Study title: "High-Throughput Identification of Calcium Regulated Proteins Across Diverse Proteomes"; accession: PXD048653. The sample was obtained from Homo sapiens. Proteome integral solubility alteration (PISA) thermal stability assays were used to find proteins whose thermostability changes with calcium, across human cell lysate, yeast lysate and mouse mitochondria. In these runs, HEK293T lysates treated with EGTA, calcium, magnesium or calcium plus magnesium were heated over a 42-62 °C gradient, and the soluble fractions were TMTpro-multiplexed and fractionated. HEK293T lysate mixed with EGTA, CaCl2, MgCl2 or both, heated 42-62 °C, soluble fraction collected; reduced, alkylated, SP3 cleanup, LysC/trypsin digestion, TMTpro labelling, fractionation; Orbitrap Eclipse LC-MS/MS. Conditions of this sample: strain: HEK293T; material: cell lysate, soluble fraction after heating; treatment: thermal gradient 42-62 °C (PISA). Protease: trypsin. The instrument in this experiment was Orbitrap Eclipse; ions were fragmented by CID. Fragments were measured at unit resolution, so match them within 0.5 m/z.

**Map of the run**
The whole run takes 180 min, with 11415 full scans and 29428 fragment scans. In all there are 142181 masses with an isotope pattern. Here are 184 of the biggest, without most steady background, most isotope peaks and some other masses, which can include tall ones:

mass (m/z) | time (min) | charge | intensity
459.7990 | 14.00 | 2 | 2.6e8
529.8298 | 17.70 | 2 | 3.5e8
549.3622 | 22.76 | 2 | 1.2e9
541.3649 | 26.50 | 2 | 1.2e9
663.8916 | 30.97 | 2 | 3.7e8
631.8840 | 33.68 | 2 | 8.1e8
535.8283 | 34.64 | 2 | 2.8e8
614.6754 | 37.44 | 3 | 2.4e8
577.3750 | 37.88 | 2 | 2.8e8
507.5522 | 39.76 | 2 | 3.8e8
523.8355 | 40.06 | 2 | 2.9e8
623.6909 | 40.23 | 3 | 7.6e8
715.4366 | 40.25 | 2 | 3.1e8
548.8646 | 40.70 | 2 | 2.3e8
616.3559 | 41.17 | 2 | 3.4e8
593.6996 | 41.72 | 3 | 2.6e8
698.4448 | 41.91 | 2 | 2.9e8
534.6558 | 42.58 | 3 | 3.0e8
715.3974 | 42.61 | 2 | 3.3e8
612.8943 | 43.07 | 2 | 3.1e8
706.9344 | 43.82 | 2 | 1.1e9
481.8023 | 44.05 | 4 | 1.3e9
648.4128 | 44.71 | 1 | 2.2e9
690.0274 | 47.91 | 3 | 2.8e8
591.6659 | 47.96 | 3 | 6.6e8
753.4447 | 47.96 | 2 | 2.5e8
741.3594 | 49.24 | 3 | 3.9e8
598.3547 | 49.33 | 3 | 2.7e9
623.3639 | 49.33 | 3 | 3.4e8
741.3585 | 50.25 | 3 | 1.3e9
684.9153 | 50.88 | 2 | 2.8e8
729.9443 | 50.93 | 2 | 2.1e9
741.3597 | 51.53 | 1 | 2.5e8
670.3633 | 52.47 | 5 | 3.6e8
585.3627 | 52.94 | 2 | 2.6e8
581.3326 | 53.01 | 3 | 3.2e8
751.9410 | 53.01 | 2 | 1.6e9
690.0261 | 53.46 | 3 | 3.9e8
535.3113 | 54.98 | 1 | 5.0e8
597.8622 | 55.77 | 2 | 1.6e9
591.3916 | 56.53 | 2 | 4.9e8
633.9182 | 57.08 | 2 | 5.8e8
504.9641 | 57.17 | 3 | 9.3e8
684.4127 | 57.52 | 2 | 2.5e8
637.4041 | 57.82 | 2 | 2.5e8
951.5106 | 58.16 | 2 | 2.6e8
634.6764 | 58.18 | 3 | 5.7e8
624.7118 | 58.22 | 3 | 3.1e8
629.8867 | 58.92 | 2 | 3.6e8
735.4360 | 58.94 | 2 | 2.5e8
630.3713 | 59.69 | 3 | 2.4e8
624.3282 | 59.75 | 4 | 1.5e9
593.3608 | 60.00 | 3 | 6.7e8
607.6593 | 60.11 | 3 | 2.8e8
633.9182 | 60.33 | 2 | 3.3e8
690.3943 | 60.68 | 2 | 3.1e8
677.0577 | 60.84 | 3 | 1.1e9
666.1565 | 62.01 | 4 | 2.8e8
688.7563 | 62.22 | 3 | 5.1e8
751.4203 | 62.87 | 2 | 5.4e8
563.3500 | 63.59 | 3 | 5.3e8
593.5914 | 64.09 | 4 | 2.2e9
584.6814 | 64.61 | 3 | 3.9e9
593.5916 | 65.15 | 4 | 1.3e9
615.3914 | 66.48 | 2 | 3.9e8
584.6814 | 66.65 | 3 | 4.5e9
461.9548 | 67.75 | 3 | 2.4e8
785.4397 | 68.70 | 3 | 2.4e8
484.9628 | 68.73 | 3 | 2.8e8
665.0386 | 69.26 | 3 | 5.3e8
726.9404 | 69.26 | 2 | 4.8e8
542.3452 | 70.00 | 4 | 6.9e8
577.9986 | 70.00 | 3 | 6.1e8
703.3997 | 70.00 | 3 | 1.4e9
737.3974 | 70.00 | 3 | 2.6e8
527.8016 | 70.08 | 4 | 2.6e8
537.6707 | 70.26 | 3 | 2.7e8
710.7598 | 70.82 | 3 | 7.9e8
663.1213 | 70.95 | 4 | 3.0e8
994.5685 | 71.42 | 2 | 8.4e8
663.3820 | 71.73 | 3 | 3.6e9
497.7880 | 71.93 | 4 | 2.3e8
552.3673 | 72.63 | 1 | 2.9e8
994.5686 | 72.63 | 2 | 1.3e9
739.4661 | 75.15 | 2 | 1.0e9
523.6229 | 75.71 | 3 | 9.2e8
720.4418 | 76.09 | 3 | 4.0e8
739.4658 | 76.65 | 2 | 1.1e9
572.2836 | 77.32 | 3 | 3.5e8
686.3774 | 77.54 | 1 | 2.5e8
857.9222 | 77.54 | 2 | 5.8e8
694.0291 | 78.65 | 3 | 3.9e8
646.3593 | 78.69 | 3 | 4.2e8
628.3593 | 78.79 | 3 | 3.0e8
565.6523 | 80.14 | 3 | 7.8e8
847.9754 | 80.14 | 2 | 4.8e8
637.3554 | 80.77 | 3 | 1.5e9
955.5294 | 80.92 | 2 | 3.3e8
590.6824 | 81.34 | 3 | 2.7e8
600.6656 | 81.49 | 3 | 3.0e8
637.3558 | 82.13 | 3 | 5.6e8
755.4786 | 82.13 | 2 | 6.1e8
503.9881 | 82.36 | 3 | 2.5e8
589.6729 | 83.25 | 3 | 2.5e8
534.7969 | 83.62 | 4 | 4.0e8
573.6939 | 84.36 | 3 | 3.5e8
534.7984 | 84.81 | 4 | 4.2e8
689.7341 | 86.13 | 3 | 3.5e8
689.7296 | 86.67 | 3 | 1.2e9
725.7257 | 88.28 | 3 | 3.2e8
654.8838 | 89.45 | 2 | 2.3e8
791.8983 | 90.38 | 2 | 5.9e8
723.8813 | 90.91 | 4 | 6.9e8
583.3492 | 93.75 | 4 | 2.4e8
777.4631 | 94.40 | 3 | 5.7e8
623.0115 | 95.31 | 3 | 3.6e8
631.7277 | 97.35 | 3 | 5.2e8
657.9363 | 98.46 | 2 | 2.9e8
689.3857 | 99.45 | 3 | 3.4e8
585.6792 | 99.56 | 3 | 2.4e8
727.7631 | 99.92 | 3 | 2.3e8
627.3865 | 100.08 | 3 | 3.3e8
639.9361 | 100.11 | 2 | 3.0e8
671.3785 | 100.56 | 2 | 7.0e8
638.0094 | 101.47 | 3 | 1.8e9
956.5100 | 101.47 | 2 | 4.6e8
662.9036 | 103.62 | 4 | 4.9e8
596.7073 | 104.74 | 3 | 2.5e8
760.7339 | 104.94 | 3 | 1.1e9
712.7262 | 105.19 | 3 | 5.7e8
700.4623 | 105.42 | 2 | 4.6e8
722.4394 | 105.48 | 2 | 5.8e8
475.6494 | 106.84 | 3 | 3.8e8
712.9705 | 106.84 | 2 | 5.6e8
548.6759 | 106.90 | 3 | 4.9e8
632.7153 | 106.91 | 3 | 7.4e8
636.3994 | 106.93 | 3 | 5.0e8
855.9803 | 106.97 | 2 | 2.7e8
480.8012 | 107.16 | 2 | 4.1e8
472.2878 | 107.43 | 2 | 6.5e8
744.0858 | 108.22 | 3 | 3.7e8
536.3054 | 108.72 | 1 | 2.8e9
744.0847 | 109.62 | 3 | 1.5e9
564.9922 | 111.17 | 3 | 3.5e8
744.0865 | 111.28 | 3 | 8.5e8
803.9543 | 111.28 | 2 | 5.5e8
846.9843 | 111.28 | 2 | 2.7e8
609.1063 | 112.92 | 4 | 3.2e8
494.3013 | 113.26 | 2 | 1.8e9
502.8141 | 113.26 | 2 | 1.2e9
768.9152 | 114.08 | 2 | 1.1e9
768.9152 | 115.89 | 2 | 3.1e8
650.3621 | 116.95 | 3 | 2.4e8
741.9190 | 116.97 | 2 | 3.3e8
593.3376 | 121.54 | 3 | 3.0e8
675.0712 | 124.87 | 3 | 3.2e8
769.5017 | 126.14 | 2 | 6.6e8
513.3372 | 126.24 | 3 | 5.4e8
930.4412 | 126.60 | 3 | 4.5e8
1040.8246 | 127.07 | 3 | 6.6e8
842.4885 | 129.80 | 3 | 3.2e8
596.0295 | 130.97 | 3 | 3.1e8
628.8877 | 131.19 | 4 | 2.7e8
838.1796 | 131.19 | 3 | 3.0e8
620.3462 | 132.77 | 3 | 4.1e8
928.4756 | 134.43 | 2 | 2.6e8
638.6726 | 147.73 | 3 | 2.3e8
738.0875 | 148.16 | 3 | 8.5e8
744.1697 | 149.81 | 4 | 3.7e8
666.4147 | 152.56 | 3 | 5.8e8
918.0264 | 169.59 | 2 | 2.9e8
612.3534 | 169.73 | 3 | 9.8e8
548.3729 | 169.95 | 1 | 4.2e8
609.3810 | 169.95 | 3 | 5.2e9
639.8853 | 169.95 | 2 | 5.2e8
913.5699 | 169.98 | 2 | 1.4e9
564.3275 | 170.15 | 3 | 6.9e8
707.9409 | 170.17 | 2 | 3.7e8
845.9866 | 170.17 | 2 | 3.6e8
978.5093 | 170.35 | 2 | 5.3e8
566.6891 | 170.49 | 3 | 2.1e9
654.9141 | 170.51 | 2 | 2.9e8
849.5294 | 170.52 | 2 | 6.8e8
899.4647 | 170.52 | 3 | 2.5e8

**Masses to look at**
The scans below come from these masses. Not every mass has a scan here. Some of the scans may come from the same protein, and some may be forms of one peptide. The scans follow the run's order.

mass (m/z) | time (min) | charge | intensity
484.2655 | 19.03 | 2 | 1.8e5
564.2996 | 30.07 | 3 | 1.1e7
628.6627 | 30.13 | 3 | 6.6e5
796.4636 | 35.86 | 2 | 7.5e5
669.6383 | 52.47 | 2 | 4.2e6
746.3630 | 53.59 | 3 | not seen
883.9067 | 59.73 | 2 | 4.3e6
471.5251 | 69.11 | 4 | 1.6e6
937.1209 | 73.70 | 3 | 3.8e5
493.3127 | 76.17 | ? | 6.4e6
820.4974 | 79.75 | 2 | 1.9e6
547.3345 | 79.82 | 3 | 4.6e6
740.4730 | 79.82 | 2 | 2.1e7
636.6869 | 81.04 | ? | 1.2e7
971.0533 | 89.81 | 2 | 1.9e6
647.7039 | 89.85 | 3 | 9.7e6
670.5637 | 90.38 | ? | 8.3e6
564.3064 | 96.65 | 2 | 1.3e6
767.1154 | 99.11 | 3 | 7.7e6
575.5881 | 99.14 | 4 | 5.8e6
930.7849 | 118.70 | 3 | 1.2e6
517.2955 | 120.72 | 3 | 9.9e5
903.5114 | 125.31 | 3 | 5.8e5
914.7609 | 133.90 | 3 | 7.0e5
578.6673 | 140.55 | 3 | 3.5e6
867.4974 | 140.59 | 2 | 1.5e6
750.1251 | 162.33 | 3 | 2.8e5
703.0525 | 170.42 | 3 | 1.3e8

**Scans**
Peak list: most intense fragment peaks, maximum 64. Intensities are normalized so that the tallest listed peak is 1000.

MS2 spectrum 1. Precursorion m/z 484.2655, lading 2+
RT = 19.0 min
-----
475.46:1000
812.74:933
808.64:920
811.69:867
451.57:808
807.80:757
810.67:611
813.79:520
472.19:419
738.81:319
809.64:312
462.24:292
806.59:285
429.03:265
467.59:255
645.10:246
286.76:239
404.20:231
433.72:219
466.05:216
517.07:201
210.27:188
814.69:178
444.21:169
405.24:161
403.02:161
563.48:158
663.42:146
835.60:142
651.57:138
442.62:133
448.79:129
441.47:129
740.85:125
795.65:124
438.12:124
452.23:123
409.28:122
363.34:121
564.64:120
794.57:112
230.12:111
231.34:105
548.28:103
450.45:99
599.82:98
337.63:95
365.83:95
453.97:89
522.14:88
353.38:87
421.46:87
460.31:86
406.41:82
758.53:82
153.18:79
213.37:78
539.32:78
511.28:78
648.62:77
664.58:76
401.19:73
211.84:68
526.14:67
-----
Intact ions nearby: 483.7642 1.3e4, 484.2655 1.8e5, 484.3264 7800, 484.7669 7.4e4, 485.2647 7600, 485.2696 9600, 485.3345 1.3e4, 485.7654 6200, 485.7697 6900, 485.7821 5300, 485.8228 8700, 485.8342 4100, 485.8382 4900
Potential peptides: no reliable match

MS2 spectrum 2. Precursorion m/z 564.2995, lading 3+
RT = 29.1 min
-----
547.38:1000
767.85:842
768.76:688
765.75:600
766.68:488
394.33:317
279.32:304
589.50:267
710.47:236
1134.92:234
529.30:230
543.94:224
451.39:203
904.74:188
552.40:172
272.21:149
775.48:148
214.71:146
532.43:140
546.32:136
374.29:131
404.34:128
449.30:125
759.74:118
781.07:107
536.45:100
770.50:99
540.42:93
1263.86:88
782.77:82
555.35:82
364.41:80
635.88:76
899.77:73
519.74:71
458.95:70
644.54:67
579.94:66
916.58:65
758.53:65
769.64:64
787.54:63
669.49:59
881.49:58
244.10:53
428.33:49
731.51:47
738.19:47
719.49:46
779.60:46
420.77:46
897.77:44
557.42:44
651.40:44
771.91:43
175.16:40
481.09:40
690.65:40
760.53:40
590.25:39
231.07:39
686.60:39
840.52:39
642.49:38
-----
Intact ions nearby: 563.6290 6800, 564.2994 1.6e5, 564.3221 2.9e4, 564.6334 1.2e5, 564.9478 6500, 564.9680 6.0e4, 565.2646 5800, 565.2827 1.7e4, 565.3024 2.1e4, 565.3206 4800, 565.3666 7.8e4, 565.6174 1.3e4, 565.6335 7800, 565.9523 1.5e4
Potential peptides: no confident match

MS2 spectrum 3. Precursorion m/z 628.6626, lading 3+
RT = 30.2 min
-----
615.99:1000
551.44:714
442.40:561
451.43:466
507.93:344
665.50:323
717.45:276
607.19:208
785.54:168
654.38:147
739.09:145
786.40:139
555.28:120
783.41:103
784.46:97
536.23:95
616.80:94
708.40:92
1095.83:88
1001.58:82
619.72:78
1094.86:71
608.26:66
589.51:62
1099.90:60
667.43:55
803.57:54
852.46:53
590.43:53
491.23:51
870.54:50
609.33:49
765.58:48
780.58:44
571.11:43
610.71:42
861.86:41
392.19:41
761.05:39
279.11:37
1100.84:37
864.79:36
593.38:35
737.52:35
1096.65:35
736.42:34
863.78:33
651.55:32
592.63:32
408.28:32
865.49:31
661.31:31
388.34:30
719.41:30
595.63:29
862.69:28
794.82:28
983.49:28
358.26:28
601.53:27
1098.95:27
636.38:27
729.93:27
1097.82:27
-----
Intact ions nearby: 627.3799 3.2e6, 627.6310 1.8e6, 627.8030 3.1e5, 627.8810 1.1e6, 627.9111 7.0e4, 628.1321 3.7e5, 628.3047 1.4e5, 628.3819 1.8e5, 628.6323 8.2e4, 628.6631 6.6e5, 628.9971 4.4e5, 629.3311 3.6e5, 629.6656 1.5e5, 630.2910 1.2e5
Potential peptides:
  YDEM(ox)VESMK(tmtpro)K(tmtpro) (prob. 0.99)
Protein: 14-3-3 protein epsilon (YWHAE, P62258)
Ions assigned:
451.43 y1
442.40 y2++
507.93 y3++
551.44 y4++
615.99 y5++
665.50 y6++
739.09 y7++
803.57 y8++
536.23 y8+++
279.11 b2
408.28 b3
555.28 b4
654.38 b5
783.41 b6
870.54 b7
1001.58 b8
717.45 b9++
607.19 y5-H2O++
636.38 b5-H2O
983.49 b8-H2O
708.40 b9-H2O++

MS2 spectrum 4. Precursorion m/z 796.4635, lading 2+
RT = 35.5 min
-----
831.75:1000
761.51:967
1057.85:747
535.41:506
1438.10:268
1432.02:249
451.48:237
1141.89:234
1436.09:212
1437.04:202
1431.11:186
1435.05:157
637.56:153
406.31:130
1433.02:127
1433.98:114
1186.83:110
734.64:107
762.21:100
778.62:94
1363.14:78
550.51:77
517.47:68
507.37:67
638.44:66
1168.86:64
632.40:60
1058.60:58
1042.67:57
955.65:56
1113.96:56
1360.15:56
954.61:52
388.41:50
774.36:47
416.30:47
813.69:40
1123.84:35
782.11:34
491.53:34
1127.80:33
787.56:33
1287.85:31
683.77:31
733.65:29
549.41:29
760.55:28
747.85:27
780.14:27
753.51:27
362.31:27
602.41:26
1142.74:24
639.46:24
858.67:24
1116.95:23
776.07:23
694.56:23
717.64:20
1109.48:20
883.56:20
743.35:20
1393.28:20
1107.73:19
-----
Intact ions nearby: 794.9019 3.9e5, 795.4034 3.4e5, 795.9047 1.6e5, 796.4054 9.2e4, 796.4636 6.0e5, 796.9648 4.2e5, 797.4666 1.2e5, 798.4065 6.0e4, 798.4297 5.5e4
Potential peptides:
  (tmtpro)-TEPEPPSVK(tmtpro) (prob. 0.99)
Protein: DNA polymerase delta subunit 3 (POLD3, Q15054)
Ions assigned:
451.48 y1
550.51 y2
637.56 y3
734.64 y4
831.75 y5
1057.85 y7
1186.83 y8
406.31 b1
535.41 b2
632.40 b3
761.51 b4
858.67 b5
955.65 b6
1042.67 b7
1141.89 b8
717.64 y4-NH3
813.69 y5-H2O
1168.86 y8-H2O
517.47 b2-H2O
1123.84 b8-H2O
507.37 a2
733.65 a4
787.56 precursor-H2O++
638.44 y3 isotope
1142.74 b8 isotope

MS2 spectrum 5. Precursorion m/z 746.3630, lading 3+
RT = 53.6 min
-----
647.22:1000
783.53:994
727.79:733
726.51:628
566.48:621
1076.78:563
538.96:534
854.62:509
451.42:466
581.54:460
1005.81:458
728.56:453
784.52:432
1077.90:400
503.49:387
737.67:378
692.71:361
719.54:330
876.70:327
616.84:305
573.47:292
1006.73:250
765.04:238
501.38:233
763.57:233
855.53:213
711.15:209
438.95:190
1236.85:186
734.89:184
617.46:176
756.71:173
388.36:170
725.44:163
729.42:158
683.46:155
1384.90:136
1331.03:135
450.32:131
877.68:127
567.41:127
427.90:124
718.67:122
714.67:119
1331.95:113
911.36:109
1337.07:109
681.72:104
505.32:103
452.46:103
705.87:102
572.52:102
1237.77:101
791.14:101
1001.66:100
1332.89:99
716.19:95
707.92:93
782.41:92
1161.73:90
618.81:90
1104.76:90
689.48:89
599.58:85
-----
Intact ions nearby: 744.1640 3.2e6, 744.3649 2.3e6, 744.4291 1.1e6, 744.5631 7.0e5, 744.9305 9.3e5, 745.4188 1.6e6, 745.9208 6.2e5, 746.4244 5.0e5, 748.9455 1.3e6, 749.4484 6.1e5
Potential peptides:
  (tmtpro)-TVEEIEAC(cam)M(ox)AGC(cam)DK(tmtpro) (prob. 0.99)
Protein: Xaa-Pro dipeptidase (PEPD, P12955)
Ions assigned:
451.42 y1
566.48 y2
726.51 y3
783.53 y4
854.62 y5
427.90 y5++
1001.66 y6
501.38 y6++
1161.73 y7
581.54 y7++
616.84 y8++
681.72 y9++
763.57 b4
876.70 b5
1005.81 b6
1076.78 b7
538.96 b7++
1236.85 b8
618.81 b8++
692.71 b9++
727.79 b10++
756.71 b11++
572.52 y7-H2O++
683.46 b9-H2O++
452.46 y1 isotope
567.41 y2 isotope
784.52 y4 isotope
855.53 y5 isotope
877.68 b5 isotope
1006.73 b6 isotope
1077.90 b7 isotope
1237.77 b8 isotope

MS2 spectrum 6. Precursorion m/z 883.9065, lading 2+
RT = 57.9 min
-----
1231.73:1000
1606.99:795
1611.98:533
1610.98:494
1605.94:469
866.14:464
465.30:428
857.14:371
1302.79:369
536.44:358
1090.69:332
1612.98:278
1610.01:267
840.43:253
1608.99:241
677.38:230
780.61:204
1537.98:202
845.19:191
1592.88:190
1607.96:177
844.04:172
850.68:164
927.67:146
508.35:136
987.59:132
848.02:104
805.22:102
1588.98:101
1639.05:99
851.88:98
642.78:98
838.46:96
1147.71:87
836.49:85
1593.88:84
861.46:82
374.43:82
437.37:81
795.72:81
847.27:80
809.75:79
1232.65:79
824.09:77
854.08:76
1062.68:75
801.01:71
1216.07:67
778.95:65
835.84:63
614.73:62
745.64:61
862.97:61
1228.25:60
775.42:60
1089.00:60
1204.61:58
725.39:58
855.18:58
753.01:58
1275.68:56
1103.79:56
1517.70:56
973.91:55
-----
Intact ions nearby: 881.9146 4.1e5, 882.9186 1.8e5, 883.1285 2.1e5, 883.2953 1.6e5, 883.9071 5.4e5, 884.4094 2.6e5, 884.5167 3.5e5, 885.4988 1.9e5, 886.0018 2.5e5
Potential peptides:
  (tmtpro)-C(cam)APFFYGGC(cam)GGNR (prob. 0.99)
Protein: Amyloid-beta precursor protein (APP, P05067)
Ions assigned:
677.38 y7
840.43 y8
987.59 y9
1231.73 y11
1302.79 y12
465.30 b1
536.44 b2
780.61 b4
927.67 b5
1090.69 b6
1147.71 b7
1204.61 b8
1592.88 b12
437.37 a1
508.35 a2
1062.68 a6
1232.65 y11 isotope
1593.88 b12 isotope

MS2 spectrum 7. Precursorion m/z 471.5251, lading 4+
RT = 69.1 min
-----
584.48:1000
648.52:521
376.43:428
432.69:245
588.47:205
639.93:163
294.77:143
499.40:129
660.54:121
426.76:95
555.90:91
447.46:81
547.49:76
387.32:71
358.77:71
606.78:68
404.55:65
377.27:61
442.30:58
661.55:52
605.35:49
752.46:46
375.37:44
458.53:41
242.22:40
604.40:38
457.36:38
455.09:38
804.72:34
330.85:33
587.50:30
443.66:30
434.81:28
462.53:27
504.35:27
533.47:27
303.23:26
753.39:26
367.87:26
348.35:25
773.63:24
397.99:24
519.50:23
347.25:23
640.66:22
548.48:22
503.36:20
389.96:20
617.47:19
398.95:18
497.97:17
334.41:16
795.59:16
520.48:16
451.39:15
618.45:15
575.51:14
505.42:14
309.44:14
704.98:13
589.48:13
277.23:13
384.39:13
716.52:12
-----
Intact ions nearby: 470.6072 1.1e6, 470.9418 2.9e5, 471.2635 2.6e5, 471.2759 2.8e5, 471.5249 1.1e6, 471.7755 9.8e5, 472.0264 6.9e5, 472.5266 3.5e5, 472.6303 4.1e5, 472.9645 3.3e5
Potential peptides:
  (tmtpro)-AVIQGLETLRGEHR (prob. 0.99)
Protein: Kinesin light chain 2 (KLC2, Q9H0B6)
Ions assigned:
555.90 y9++
584.48 y10++
648.52 y11++
432.69 y11+++
376.43 b1
588.47 b3
294.77 b3++
773.63 b5
457.36 b2-H2O
348.35 a1
447.46 a2
499.40 y8++ or b7-H2O++
377.27 b1 isotope
589.48 b3 isotope

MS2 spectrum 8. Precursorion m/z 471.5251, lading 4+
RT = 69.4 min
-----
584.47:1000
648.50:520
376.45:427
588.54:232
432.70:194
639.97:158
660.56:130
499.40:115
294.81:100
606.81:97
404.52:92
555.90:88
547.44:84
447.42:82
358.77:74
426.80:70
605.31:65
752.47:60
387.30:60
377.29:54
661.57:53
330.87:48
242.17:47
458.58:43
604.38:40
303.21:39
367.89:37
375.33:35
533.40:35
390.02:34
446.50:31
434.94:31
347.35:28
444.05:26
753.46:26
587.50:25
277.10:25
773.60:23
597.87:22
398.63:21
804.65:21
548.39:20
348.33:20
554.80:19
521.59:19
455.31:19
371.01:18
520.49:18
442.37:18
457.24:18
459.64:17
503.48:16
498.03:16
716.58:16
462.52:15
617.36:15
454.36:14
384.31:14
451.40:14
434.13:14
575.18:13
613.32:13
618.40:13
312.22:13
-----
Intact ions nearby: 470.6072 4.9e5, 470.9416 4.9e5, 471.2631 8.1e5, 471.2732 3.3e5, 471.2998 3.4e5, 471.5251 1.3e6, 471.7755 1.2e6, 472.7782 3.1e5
Same precursor as scan 7 and at about the same time. Shared peaks include scan 7's b1, b3, b3++, b5, y9++, y10++, y11++ and y11+++.
Potential peptides:
  (tmtpro)-AVIQGLETLRGEHR (prob. 0.99)
Protein: Kinesin light chain 2 (KLC2, Q9H0B6)
Ions assigned:
555.90 y9++
584.47 y10++
648.50 y11++
432.70 y11+++
376.45 b1
588.54 b3
294.81 b3++
773.60 b5
447.42 a2
499.40 y8++ or b7-H2O++
606.81 b9-H2O++ or b9-NH3++
377.29 b1 isotope

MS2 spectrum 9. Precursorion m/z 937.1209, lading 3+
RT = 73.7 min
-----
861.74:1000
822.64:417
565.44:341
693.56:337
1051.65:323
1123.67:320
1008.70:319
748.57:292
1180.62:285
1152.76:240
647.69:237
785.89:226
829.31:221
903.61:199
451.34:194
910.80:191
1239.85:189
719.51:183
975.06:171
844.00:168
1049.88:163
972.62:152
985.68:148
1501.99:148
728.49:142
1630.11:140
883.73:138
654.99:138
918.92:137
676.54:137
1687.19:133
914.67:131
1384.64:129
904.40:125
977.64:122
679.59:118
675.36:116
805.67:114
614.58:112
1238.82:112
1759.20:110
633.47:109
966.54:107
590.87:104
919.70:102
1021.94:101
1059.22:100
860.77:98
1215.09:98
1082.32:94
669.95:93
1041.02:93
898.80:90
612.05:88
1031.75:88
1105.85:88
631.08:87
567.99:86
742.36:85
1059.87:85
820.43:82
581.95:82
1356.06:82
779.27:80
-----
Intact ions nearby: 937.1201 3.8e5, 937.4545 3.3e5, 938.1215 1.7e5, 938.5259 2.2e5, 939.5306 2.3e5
Potential peptides:
  (tmtpro)-DNLTLW(kyn)TSDM(ox)QGDGEEQNK(tmtpro) (prob. 0.90)
Protein: 14-3-3 protein epsilon (YWHAE, P62258)
Ions assigned:
451.34 y1
565.44 y2
693.56 y3
822.64 y4
1008.70 y6
1123.67 y7
1180.62 y8
654.99 y9++
728.49 y10++
785.89 y11++
975.06 y14++
1031.75 y15++
1082.32 y16++
647.69 b3
748.57 b4
861.74 b5
1051.65 b6
1152.76 b7
1239.85 b8
1501.99 b10
844.00 b12++
1059.22 b16++
676.54 y3-NH3
805.67 y4-NH3
985.68 b15-H2O++

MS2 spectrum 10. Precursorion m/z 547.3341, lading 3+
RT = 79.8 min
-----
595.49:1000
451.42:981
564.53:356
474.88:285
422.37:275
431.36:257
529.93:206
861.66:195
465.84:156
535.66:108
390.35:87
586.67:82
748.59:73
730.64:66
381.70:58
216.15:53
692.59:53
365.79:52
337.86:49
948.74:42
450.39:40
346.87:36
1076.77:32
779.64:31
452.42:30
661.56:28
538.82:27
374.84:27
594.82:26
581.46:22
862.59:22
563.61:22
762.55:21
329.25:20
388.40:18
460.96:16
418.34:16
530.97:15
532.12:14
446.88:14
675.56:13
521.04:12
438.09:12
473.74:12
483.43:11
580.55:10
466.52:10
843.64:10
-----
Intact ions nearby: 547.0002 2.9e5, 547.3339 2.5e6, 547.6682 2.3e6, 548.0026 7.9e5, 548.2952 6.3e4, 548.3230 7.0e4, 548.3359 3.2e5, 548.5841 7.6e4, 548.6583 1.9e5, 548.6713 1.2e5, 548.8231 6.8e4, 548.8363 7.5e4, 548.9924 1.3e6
Potential peptides:
  (tmtpro)-INESLSQLK(tmtpro) (prob. 0.99)
Protein: Transcription factor HES-1 (HES1, Q14469)
Ions assigned:
451.42 y1
564.53 y2
692.59 y3
346.87 y3++
779.64 y4
661.56 b3
748.59 b4
374.84 b4++
861.66 b5
431.36 b5++
948.74 b6
474.88 b6++
1076.77 b7
595.49 b8++
762.55 y4-NH3
365.79 b4-H2O++
422.37 b5-H2O++
465.84 b6-H2O++
529.93 b7-H2O++
586.67 b8-H2O++
390.35 y4++ or a1
452.42 y1 isotope
862.59 b5 isotope

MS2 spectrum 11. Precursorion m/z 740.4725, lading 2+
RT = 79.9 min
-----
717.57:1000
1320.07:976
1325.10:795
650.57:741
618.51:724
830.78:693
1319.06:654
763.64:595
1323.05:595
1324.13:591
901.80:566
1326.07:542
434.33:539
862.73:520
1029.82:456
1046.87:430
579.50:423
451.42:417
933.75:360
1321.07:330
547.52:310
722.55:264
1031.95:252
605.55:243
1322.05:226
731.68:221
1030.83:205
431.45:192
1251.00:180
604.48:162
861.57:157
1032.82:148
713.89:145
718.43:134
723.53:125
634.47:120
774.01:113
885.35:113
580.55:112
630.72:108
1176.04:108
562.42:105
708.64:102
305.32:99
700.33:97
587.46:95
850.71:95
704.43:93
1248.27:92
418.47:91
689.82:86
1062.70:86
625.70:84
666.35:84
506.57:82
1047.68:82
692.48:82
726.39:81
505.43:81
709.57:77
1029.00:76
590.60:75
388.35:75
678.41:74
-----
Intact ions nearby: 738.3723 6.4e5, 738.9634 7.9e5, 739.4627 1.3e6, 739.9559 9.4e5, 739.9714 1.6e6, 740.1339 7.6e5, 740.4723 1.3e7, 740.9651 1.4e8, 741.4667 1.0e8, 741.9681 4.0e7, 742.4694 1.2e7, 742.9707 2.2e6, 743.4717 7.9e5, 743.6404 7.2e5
Potential peptides:
  (tmtpro)-ELAVLAQK(tmtpro) (prob. 0.99)
Protein: Arsenite methyltransferase (AS3MT, Q9HBK9)
Ions assigned:
451.42 y1
579.50 y2
650.57 y3
763.64 y4
862.73 y5
933.75 y6
1046.87 y7
434.33 b1
547.52 b2
618.51 b3
717.57 b4
830.78 b5
901.80 b6
1029.82 b7
562.42 y2-NH3
590.60 a3
731.68 precursor-H2O++
580.55 y2 isotope
718.43 b4 isotope
1030.83 b7 isotope
1047.68 y7 isotope

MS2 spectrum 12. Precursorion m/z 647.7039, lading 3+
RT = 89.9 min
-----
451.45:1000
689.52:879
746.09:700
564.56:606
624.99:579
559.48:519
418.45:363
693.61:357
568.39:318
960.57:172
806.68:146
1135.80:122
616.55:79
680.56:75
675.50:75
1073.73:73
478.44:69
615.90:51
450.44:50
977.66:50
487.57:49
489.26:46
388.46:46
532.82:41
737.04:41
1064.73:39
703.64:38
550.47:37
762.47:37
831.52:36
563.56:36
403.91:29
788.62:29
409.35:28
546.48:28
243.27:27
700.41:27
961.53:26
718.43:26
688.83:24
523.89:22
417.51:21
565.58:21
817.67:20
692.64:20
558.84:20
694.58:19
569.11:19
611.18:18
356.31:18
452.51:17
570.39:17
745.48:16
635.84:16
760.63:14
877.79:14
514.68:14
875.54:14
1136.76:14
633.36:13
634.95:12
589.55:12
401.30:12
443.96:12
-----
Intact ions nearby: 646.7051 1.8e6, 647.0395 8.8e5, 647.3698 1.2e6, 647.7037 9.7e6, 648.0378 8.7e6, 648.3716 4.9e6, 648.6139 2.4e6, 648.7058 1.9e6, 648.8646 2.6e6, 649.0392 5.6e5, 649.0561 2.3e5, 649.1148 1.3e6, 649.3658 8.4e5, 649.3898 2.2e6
Potential peptides:
  (tmtpro)-LPTSGGC(cam)SALELK(tmtpro) (prob. 0.99)
Protein: Arsenite methyltransferase (AS3MT, Q9HBK9)
Ions assigned:
451.45 y1
564.56 y2
693.61 y3
806.68 y4
403.91 y4++
762.47 y12++
418.45 b1
616.55 b3
703.64 b4
760.63 b5
817.67 b6
409.35 b6++
977.66 b7
1064.73 b8
532.82 b8++
1135.80 b9
568.39 b9++
624.99 b10++
689.52 b11++
746.09 b12++
788.62 y4-H2O
523.89 b8-H2O++
559.48 b9-H2O++
680.56 b11-H2O++
737.04 b12-H2O++
487.57 a2
452.51 y1 isotope
565.58 y2 isotope
694.58 y3 isotope
1136.76 b9 isotope

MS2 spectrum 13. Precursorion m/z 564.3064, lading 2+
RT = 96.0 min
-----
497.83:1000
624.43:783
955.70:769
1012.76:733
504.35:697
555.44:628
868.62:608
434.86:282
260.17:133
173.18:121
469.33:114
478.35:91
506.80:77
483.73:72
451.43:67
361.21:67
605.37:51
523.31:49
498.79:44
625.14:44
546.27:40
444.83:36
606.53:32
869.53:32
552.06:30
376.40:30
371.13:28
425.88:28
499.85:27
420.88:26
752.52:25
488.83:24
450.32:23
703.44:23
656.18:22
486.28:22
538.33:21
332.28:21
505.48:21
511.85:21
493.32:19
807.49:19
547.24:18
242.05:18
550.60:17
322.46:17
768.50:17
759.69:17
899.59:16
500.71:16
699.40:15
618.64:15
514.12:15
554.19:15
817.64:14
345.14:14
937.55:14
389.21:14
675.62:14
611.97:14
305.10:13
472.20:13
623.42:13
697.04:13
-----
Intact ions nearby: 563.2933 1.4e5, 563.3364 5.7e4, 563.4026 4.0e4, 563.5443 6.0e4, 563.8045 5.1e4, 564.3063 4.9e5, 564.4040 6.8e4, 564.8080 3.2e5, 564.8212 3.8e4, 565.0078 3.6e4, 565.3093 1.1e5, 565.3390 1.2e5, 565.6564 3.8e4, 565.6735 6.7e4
Potential peptides:
  (tmtpro)-AFTPFSGP (prob. 0.99)
Protein: Xaa-Pro dipeptidase (PEPD, P12955)
Ions assigned:
173.18 y2
260.17 y3
504.35 y5
605.37 y6
752.52 y7
376.40 b1
523.31 b2
624.43 b3
868.62 b5
955.70 b6
1012.76 b7
486.28 y5-H2O
703.44 b4-H2O
555.44 precursor-H2O++
869.53 b5 isotope

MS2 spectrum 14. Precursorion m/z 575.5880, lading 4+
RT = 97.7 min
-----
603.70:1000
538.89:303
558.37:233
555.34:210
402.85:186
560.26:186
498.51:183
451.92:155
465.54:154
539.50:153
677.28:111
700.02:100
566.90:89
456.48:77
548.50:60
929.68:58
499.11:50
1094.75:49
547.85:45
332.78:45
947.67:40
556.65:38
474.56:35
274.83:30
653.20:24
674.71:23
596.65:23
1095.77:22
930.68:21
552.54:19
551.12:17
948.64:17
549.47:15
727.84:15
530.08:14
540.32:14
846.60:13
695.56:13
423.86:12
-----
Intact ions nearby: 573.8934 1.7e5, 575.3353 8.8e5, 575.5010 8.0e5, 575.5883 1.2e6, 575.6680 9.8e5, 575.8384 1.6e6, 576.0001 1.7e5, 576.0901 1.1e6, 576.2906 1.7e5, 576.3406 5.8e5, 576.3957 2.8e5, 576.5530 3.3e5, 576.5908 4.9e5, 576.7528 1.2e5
Potential peptides:
  (tmtpro)-LPDDTTFPLPPPRPK(tmtpro) (prob. 0.90)
Protein: ADP-ribosylation factor-binding protein GGA1 (GGA1, Q9UJY5)
Ions assigned:
548.50 y2
274.83 y2++
498.51 y6++
555.34 y7++
603.70 y8++
402.85 y8+++
677.28 y9++
451.92 y9+++
846.60 b5
947.67 b6
1094.75 b7
547.85 b7++
596.65 b8++
653.20 b9++
929.68 b6-H2O
538.89 b7-H2O++
549.47 y2 isotope
930.68 b6-H2O isotope
948.64 b6 isotope
1095.77 b7 isotope

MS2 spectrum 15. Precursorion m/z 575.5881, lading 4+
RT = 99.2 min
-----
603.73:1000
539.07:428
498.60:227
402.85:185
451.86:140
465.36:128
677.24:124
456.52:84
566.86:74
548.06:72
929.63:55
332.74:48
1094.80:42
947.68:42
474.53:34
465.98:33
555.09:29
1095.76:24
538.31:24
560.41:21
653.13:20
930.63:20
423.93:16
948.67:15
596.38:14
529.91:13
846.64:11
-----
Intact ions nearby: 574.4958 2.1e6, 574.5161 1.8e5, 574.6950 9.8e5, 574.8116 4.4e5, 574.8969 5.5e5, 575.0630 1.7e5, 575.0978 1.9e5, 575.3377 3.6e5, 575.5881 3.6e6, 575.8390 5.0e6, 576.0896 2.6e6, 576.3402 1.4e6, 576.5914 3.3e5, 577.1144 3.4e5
Same precursor as scan 14, but 2 min later. Shared peaks include scan 14's b7++, b9++, y6++, y7++, y8++, y8+++, y9++ and y9+++.
Potential peptides:
  (tmtpro)-LPDDTTFPLPPPRPK(tmtpro) (prob. 0.90)
Protein: ADP-ribosylation factor-binding protein GGA1 (GGA1, Q9UJY5)
Ions assigned:
498.60 y6++
555.09 y7++
603.73 y8++
402.85 y8+++
677.24 y9++
451.86 y9+++
846.64 b5
947.68 b6
474.53 b6++
1094.80 b7
548.06 b7++
653.13 b9++
929.63 b6-H2O
539.07 b7-H2O++
930.63 b6-H2O isotope
948.67 b6 isotope
1095.76 b7 isotope

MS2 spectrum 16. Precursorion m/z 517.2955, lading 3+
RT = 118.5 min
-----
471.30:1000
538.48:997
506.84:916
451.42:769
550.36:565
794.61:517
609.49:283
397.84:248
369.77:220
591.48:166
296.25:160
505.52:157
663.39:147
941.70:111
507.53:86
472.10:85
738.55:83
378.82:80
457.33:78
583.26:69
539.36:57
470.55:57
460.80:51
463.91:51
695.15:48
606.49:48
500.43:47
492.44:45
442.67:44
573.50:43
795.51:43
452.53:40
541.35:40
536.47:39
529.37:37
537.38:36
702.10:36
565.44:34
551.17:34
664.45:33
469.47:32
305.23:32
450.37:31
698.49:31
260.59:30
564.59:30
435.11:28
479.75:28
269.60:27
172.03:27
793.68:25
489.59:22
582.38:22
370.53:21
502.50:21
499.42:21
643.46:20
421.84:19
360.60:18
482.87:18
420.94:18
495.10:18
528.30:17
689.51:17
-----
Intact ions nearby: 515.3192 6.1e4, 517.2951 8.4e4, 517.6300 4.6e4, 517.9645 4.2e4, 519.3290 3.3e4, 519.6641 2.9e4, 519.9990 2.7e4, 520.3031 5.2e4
Potential peptides:
  (tmtpro)-GIMGMFASK(tmtpro) (prob. 0.99)
Protein: DNA polymerase delta subunit 3 (POLD3, Q15054)
Ions assigned:
451.42 y1
538.48 y2
609.49 y3
378.82 y4++
606.49 b3
663.39 b4
794.61 b5
397.84 b5++
941.70 b6
471.30 b6++
506.84 b7++
550.36 b8++
591.48 y3-H2O
738.55 y4-H2O
369.77 y4-H2O++
452.53 y1 isotope
539.36 y2 isotope
664.45 b4 isotope
795.51 b5 isotope

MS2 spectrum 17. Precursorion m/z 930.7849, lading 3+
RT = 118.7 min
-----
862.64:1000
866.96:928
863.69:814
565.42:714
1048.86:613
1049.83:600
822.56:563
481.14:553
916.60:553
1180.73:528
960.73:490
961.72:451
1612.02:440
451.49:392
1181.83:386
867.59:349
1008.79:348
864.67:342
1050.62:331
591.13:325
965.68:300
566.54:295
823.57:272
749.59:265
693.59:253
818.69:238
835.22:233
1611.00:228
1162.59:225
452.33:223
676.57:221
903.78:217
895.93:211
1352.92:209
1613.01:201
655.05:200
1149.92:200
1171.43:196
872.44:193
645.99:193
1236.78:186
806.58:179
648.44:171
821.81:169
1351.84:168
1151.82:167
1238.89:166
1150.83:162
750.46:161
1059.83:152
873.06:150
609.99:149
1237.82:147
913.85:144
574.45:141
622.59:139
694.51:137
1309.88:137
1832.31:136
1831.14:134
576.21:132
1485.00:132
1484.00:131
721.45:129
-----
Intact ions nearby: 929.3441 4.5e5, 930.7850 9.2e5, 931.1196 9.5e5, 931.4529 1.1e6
Compared with scan 9, the neutral mass is about 19.01 Da lighter. Shared peaks include scan 9's y1, y2, y3, y4, y6, y8 and y9++.
Potential peptides:
  (tmtpro)-DN(deam)LTLWTSDMQGDGEEQNK(tmtpro) (prob. 0.90)
Protein: 14-3-3 protein epsilon (YWHAE, P62258)
Ions assigned:
451.49 y1
565.42 y2
693.59 y3
822.56 y4
1008.79 y6
1180.73 y8
591.13 y8++
655.05 y9++
821.81 y12++
648.44 b3
749.59 b4
862.64 b5
1048.86 b6
1236.78 b8
1351.84 b9
1611.00 b11
645.99 y9-H2O++
676.57 b9++ or y3-NH3
566.54 y2 isotope
694.51 y3 isotope
750.46 b4 isotope
823.57 y4 isotope
1181.83 y8 isotope
1237.82 b8 isotope

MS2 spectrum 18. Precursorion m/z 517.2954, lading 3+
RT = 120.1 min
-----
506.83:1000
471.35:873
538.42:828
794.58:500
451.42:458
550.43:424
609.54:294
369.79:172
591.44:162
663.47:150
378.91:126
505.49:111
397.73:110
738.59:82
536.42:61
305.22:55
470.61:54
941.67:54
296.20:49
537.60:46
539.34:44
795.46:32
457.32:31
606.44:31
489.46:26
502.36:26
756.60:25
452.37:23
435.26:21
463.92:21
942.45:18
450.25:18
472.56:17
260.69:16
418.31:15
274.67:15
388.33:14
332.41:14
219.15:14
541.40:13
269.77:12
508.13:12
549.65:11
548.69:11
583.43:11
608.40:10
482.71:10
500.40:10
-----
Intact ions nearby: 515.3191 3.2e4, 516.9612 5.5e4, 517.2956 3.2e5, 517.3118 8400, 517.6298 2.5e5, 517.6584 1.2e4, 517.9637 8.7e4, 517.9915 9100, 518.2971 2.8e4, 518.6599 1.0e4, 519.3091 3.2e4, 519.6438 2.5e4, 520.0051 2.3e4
The same precursor as scan 16, but 2 min later. The peaks in common include that scan's b6, b6++, b7++, b8++, y1, y2, y3 and y4++.
Potential peptides:
  (tmtpro)-GIMGMFASK(tmtpro) (prob. 0.99)
Protein: DNA polymerase delta subunit 3 (POLD3, Q15054)
Ions assigned:
451.42 y1
538.42 y2
609.54 y3
305.22 y3++
756.60 y4
378.91 y4++
606.44 b3
663.47 b4
794.58 b5
397.73 b5++
941.67 b6
471.35 b6++
506.83 b7++
550.43 b8++
591.44 y3-H2O
738.59 y4-H2O
369.79 y4-H2O++
463.92 y6-H2O++
457.32 b2-H2O
452.37 y1 isotope
539.34 y2 isotope
795.46 b5 isotope

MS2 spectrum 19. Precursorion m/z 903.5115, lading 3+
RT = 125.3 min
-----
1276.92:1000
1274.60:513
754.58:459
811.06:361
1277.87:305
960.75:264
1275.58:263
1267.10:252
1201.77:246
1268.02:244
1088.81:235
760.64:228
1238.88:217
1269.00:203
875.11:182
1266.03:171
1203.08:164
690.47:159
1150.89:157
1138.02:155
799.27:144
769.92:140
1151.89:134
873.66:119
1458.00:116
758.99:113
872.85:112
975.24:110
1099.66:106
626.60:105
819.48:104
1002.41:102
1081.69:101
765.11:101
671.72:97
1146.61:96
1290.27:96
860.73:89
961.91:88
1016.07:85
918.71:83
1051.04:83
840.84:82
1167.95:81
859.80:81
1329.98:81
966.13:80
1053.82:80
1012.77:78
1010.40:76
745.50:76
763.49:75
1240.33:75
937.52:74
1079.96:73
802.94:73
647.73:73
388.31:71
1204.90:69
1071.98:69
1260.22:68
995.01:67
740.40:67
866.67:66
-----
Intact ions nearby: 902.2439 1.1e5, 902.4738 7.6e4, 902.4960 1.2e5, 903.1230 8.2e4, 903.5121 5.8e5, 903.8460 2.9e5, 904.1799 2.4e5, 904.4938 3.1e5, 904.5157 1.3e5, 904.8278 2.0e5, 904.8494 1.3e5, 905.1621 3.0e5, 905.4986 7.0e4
Potential peptides:
  (tmtpro)-EGSQLK(tmtpro)QQIQSIQQSIER (prob. 0.99)
Protein: NHP2-like protein 1 (SNU13, P55769)
Ions assigned:
760.64 y6
873.66 y7
960.75 y8
1088.81 y9
1201.77 y10
1329.98 y11
1458.00 y12
1002.41 y14++
740.40 y16+++
626.60 b6++
754.58 b8++
811.06 b9++
875.11 b10++
918.71 b11++
975.24 b12++
961.91 y8 isotope

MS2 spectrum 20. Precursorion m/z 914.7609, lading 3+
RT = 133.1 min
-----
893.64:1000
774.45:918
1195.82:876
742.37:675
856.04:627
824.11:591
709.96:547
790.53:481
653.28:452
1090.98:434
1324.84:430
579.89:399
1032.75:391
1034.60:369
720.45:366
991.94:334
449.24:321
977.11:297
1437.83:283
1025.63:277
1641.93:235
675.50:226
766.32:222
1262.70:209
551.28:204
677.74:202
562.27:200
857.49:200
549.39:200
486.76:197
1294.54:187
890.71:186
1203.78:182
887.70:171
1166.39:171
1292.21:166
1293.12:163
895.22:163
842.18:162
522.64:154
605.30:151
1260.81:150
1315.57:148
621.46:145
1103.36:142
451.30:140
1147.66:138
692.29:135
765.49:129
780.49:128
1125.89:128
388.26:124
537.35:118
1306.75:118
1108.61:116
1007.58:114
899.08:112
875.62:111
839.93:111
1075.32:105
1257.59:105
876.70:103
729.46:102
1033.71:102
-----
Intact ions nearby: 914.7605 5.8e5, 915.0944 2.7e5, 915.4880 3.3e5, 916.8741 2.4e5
Potential peptides:
  (tmtpro)-GQTEHDEGM(ox)LEYLEDIIGC(cam)GR (prob. 0.99)
Protein: Structural maintenance of chromosomes protein 4 (SMC4, Q9NTJ3)
Ions assigned:
449.24 y4
562.27 y5
675.50 y6
790.53 y7
1032.75 y9
1195.82 y10
1324.84 y11
1437.83 y12
1641.93 y14
720.45 b4
857.49 b5
579.89 b8++
653.28 b9++
709.96 b10++
774.45 b11++
856.04 b12++
977.11 b14++
1034.60 b15++
1090.98 b16++
1147.66 b17++
765.49 b11-H2O++
1025.63 b15-H2O++
1033.71 y9 isotope

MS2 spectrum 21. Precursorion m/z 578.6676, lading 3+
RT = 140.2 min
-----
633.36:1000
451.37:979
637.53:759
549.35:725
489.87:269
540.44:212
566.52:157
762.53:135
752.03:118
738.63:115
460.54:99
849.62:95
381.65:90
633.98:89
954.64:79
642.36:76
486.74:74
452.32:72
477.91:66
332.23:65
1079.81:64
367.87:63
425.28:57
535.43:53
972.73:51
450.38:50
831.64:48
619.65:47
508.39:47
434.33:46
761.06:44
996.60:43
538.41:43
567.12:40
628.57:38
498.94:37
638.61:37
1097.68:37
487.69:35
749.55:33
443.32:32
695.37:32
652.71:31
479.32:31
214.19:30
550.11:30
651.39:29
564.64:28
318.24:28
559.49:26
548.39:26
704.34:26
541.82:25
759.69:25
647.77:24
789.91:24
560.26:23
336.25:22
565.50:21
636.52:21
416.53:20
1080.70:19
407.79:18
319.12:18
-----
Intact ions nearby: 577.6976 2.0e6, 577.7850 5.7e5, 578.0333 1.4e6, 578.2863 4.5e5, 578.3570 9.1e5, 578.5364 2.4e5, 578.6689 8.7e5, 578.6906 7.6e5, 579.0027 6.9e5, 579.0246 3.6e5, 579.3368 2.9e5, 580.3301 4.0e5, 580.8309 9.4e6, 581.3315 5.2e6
Potential peptides:
  (tmtpro)-FNPVSFTWK(tmtpro) (prob. 0.99)
Protein: Kelch domain-containing protein 3 (KLHDC3, Q9BQ90)
Ions assigned:
451.37 y1
637.53 y2
738.63 y3
972.73 y5
566.52 b2
762.53 b4
381.65 b4++
849.62 b5
996.60 b6
498.94 b6++
1097.68 b7
549.35 b7++
831.64 b5-H2O
489.87 b6-H2O++
540.44 b7-H2O++
538.41 a2
638.61 y2 isotope

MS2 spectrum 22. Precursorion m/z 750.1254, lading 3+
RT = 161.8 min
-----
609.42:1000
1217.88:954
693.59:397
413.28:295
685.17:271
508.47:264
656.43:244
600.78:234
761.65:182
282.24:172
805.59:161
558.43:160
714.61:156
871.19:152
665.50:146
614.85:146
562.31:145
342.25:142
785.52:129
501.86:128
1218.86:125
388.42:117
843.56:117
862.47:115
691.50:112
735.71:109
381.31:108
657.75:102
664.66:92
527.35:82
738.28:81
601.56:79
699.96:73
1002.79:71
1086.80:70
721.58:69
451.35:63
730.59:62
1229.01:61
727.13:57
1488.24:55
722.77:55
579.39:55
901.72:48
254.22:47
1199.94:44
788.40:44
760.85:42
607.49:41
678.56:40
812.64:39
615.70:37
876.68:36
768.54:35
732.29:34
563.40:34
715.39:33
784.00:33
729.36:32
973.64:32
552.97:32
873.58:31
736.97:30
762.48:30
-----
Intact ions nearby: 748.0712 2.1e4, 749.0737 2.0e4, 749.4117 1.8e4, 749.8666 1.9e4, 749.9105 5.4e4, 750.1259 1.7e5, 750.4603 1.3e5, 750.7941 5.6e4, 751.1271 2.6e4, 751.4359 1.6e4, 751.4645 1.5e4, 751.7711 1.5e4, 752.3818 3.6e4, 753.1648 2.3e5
Potential peptides:
  (tmtpro)-M(ox)LLPNILLTGTPGVGK(tmtpro) (prob. 0.99)
Protein: Adenylate kinase isoenzyme 6 (AK6, Q9Y3D8)
Ions assigned:
451.35 y1
508.47 y2
607.49 y3
664.66 y4
761.65 y5
381.31 y5++
678.56 b3
388.42 b4++
1002.79 b6
1229.01 b8
665.50 b9++
693.59 b10++
871.19 b14++
901.72 y7-H2O
656.43 b9-H2O++
685.17 b10-H2O++
735.71 b11-H2O++
812.64 b13-H2O++
501.86 y8-H2O++ or b6++
558.43 y9-H2O++ or b7++
614.85 b8++ or y10-H2O++
862.47 y6 or b14-H2O++
762.48 y5 isotope

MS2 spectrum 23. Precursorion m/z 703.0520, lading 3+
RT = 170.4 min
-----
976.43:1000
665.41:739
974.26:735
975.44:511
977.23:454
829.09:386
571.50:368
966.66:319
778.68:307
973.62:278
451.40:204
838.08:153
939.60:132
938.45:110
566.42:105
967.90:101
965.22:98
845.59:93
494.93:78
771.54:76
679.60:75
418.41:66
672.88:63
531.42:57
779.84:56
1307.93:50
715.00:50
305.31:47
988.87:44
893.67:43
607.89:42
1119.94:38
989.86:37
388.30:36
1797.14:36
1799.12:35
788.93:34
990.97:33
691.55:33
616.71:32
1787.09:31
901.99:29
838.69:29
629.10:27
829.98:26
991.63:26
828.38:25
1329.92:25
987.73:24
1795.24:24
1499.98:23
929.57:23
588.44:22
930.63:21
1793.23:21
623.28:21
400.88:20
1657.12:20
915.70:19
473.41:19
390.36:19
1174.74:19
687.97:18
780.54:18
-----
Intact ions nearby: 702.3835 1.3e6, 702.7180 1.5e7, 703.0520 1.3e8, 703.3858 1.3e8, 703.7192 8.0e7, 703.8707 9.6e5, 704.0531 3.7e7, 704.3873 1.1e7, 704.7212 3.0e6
Potential peptides:
  (tmtpro)-LIC(cam)C(cam)DILDVLDK(tmtpro) and a sodium ion in place of a proton (+21.982 Da), position not fixed by the fragments (prob. 0.40)
Protein: 14-3-3 protein epsilon (YWHAE, P62258), if the peptide is right
Ions assigned:
451.40 y1
566.42 y2
679.60 y3
778.68 y4
893.67 y5
629.10 y8++
788.93 y10++
845.59 y11++
418.41 b1
531.42 b2
691.55 b3
607.89 b7++
665.41 b8++
715.00 b9++
771.54 b10++
829.09 b11++
390.36 a1
779.84 y4 isotope

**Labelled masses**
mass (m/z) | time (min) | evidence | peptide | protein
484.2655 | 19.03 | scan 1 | no label | -
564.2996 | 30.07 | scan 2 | no label | -
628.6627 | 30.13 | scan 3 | YDEM(ox)VESMK(tmtpro)K(tmtpro) | YWHAE
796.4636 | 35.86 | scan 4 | (tmtpro)-TEPEPPSVK(tmtpro) | POLD3
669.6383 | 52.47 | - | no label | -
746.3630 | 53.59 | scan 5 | (tmtpro)-TVEEIEAC(cam)M(ox)AGC(cam)DK(tmtpro) | PEPD
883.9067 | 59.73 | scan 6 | (tmtpro)-C(cam)APFFYGGC(cam)GGNR | APP
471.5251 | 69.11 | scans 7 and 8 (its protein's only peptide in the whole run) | (tmtpro)-AVIQGLETLRGEHR | KLC2 (rests on one peptide)
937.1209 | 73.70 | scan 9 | (tmtpro)-DNLTLW(kyn)TSDM(ox)QGDGEEQNK(tmtpro) | YWHAE
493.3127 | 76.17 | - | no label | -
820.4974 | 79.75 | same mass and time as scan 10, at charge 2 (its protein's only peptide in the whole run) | (tmtpro)-INESLSQLK(tmtpro) | HES1 (rests on one peptide)
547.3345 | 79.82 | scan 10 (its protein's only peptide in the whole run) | (tmtpro)-INESLSQLK(tmtpro) | HES1 (rests on one peptide)
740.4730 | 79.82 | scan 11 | (tmtpro)-ELAVLAQK(tmtpro) | AS3MT
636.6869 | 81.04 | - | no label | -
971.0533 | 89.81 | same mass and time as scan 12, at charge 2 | (tmtpro)-LPTSGGC(cam)SALELK(tmtpro) | AS3MT
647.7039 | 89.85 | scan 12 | (tmtpro)-LPTSGGC(cam)SALELK(tmtpro) | AS3MT
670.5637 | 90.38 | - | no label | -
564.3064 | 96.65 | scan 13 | (tmtpro)-AFTPFSGP | PEPD
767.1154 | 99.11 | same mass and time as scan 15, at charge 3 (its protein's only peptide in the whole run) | (tmtpro)-LPDDTTFPLPPPRPK(tmtpro) | GGA1 (rests on one peptide)
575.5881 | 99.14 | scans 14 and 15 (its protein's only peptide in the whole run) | (tmtpro)-LPDDTTFPLPPPRPK(tmtpro) | GGA1 (rests on one peptide)
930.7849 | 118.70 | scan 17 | (tmtpro)-DN(deam)LTLWTSDMQGDGEEQNK(tmtpro) | YWHAE
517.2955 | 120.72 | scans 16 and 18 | (tmtpro)-GIMGMFASK(tmtpro) | POLD3
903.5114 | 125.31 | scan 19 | (tmtpro)-EGSQLK(tmtpro)QQIQSIQQSIER | SNU13
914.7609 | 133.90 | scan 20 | (tmtpro)-GQTEHDEGM(ox)LEYLEDIIGC(cam)GR | SMC4
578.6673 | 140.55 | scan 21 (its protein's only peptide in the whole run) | (tmtpro)-FNPVSFTWK(tmtpro) | KLHDC3 (rests on one peptide)
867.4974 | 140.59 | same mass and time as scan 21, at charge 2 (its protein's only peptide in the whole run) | (tmtpro)-FNPVSFTWK(tmtpro) | KLHDC3 (rests on one peptide)
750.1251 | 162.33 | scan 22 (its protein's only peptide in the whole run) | (tmtpro)-M(ox)LLPNILLTGTPGVGK(tmtpro) | AK6 (rests on one peptide)
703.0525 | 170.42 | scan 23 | (tmtpro)-LIC(cam)C(cam)DILDVLDK(tmtpro) with a sodium ion in place of a proton (+21.982 Da) (unlocalised) (only a guess) | YWHAE, if the peptide is right

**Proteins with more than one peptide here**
- Scans 3, 9 and 17: 2 peptides of 14-3-3 protein epsilon (YWHAE, P62258). These scans cover residues 20-29 and 226-244 of its 255 residues. Scan 23 may belong here too.
- Scans 4, 16 and 18: 2 peptides of DNA polymerase delta subunit 3 (POLD3, Q15054). These scans cover residues 191-199 and 365-373 of its 466 residues.
- Scans 5 and 13: 2 peptides of Xaa-Pro dipeptidase (PEPD, P12955). These scans cover residues 471-492 of its 493 residues.
- Scans 11 and 12: 2 peptides of Arsenite methyltransferase (AS3MT, Q9HBK9). These scans cover residues 215-222 and 328-340 of its 375 residues.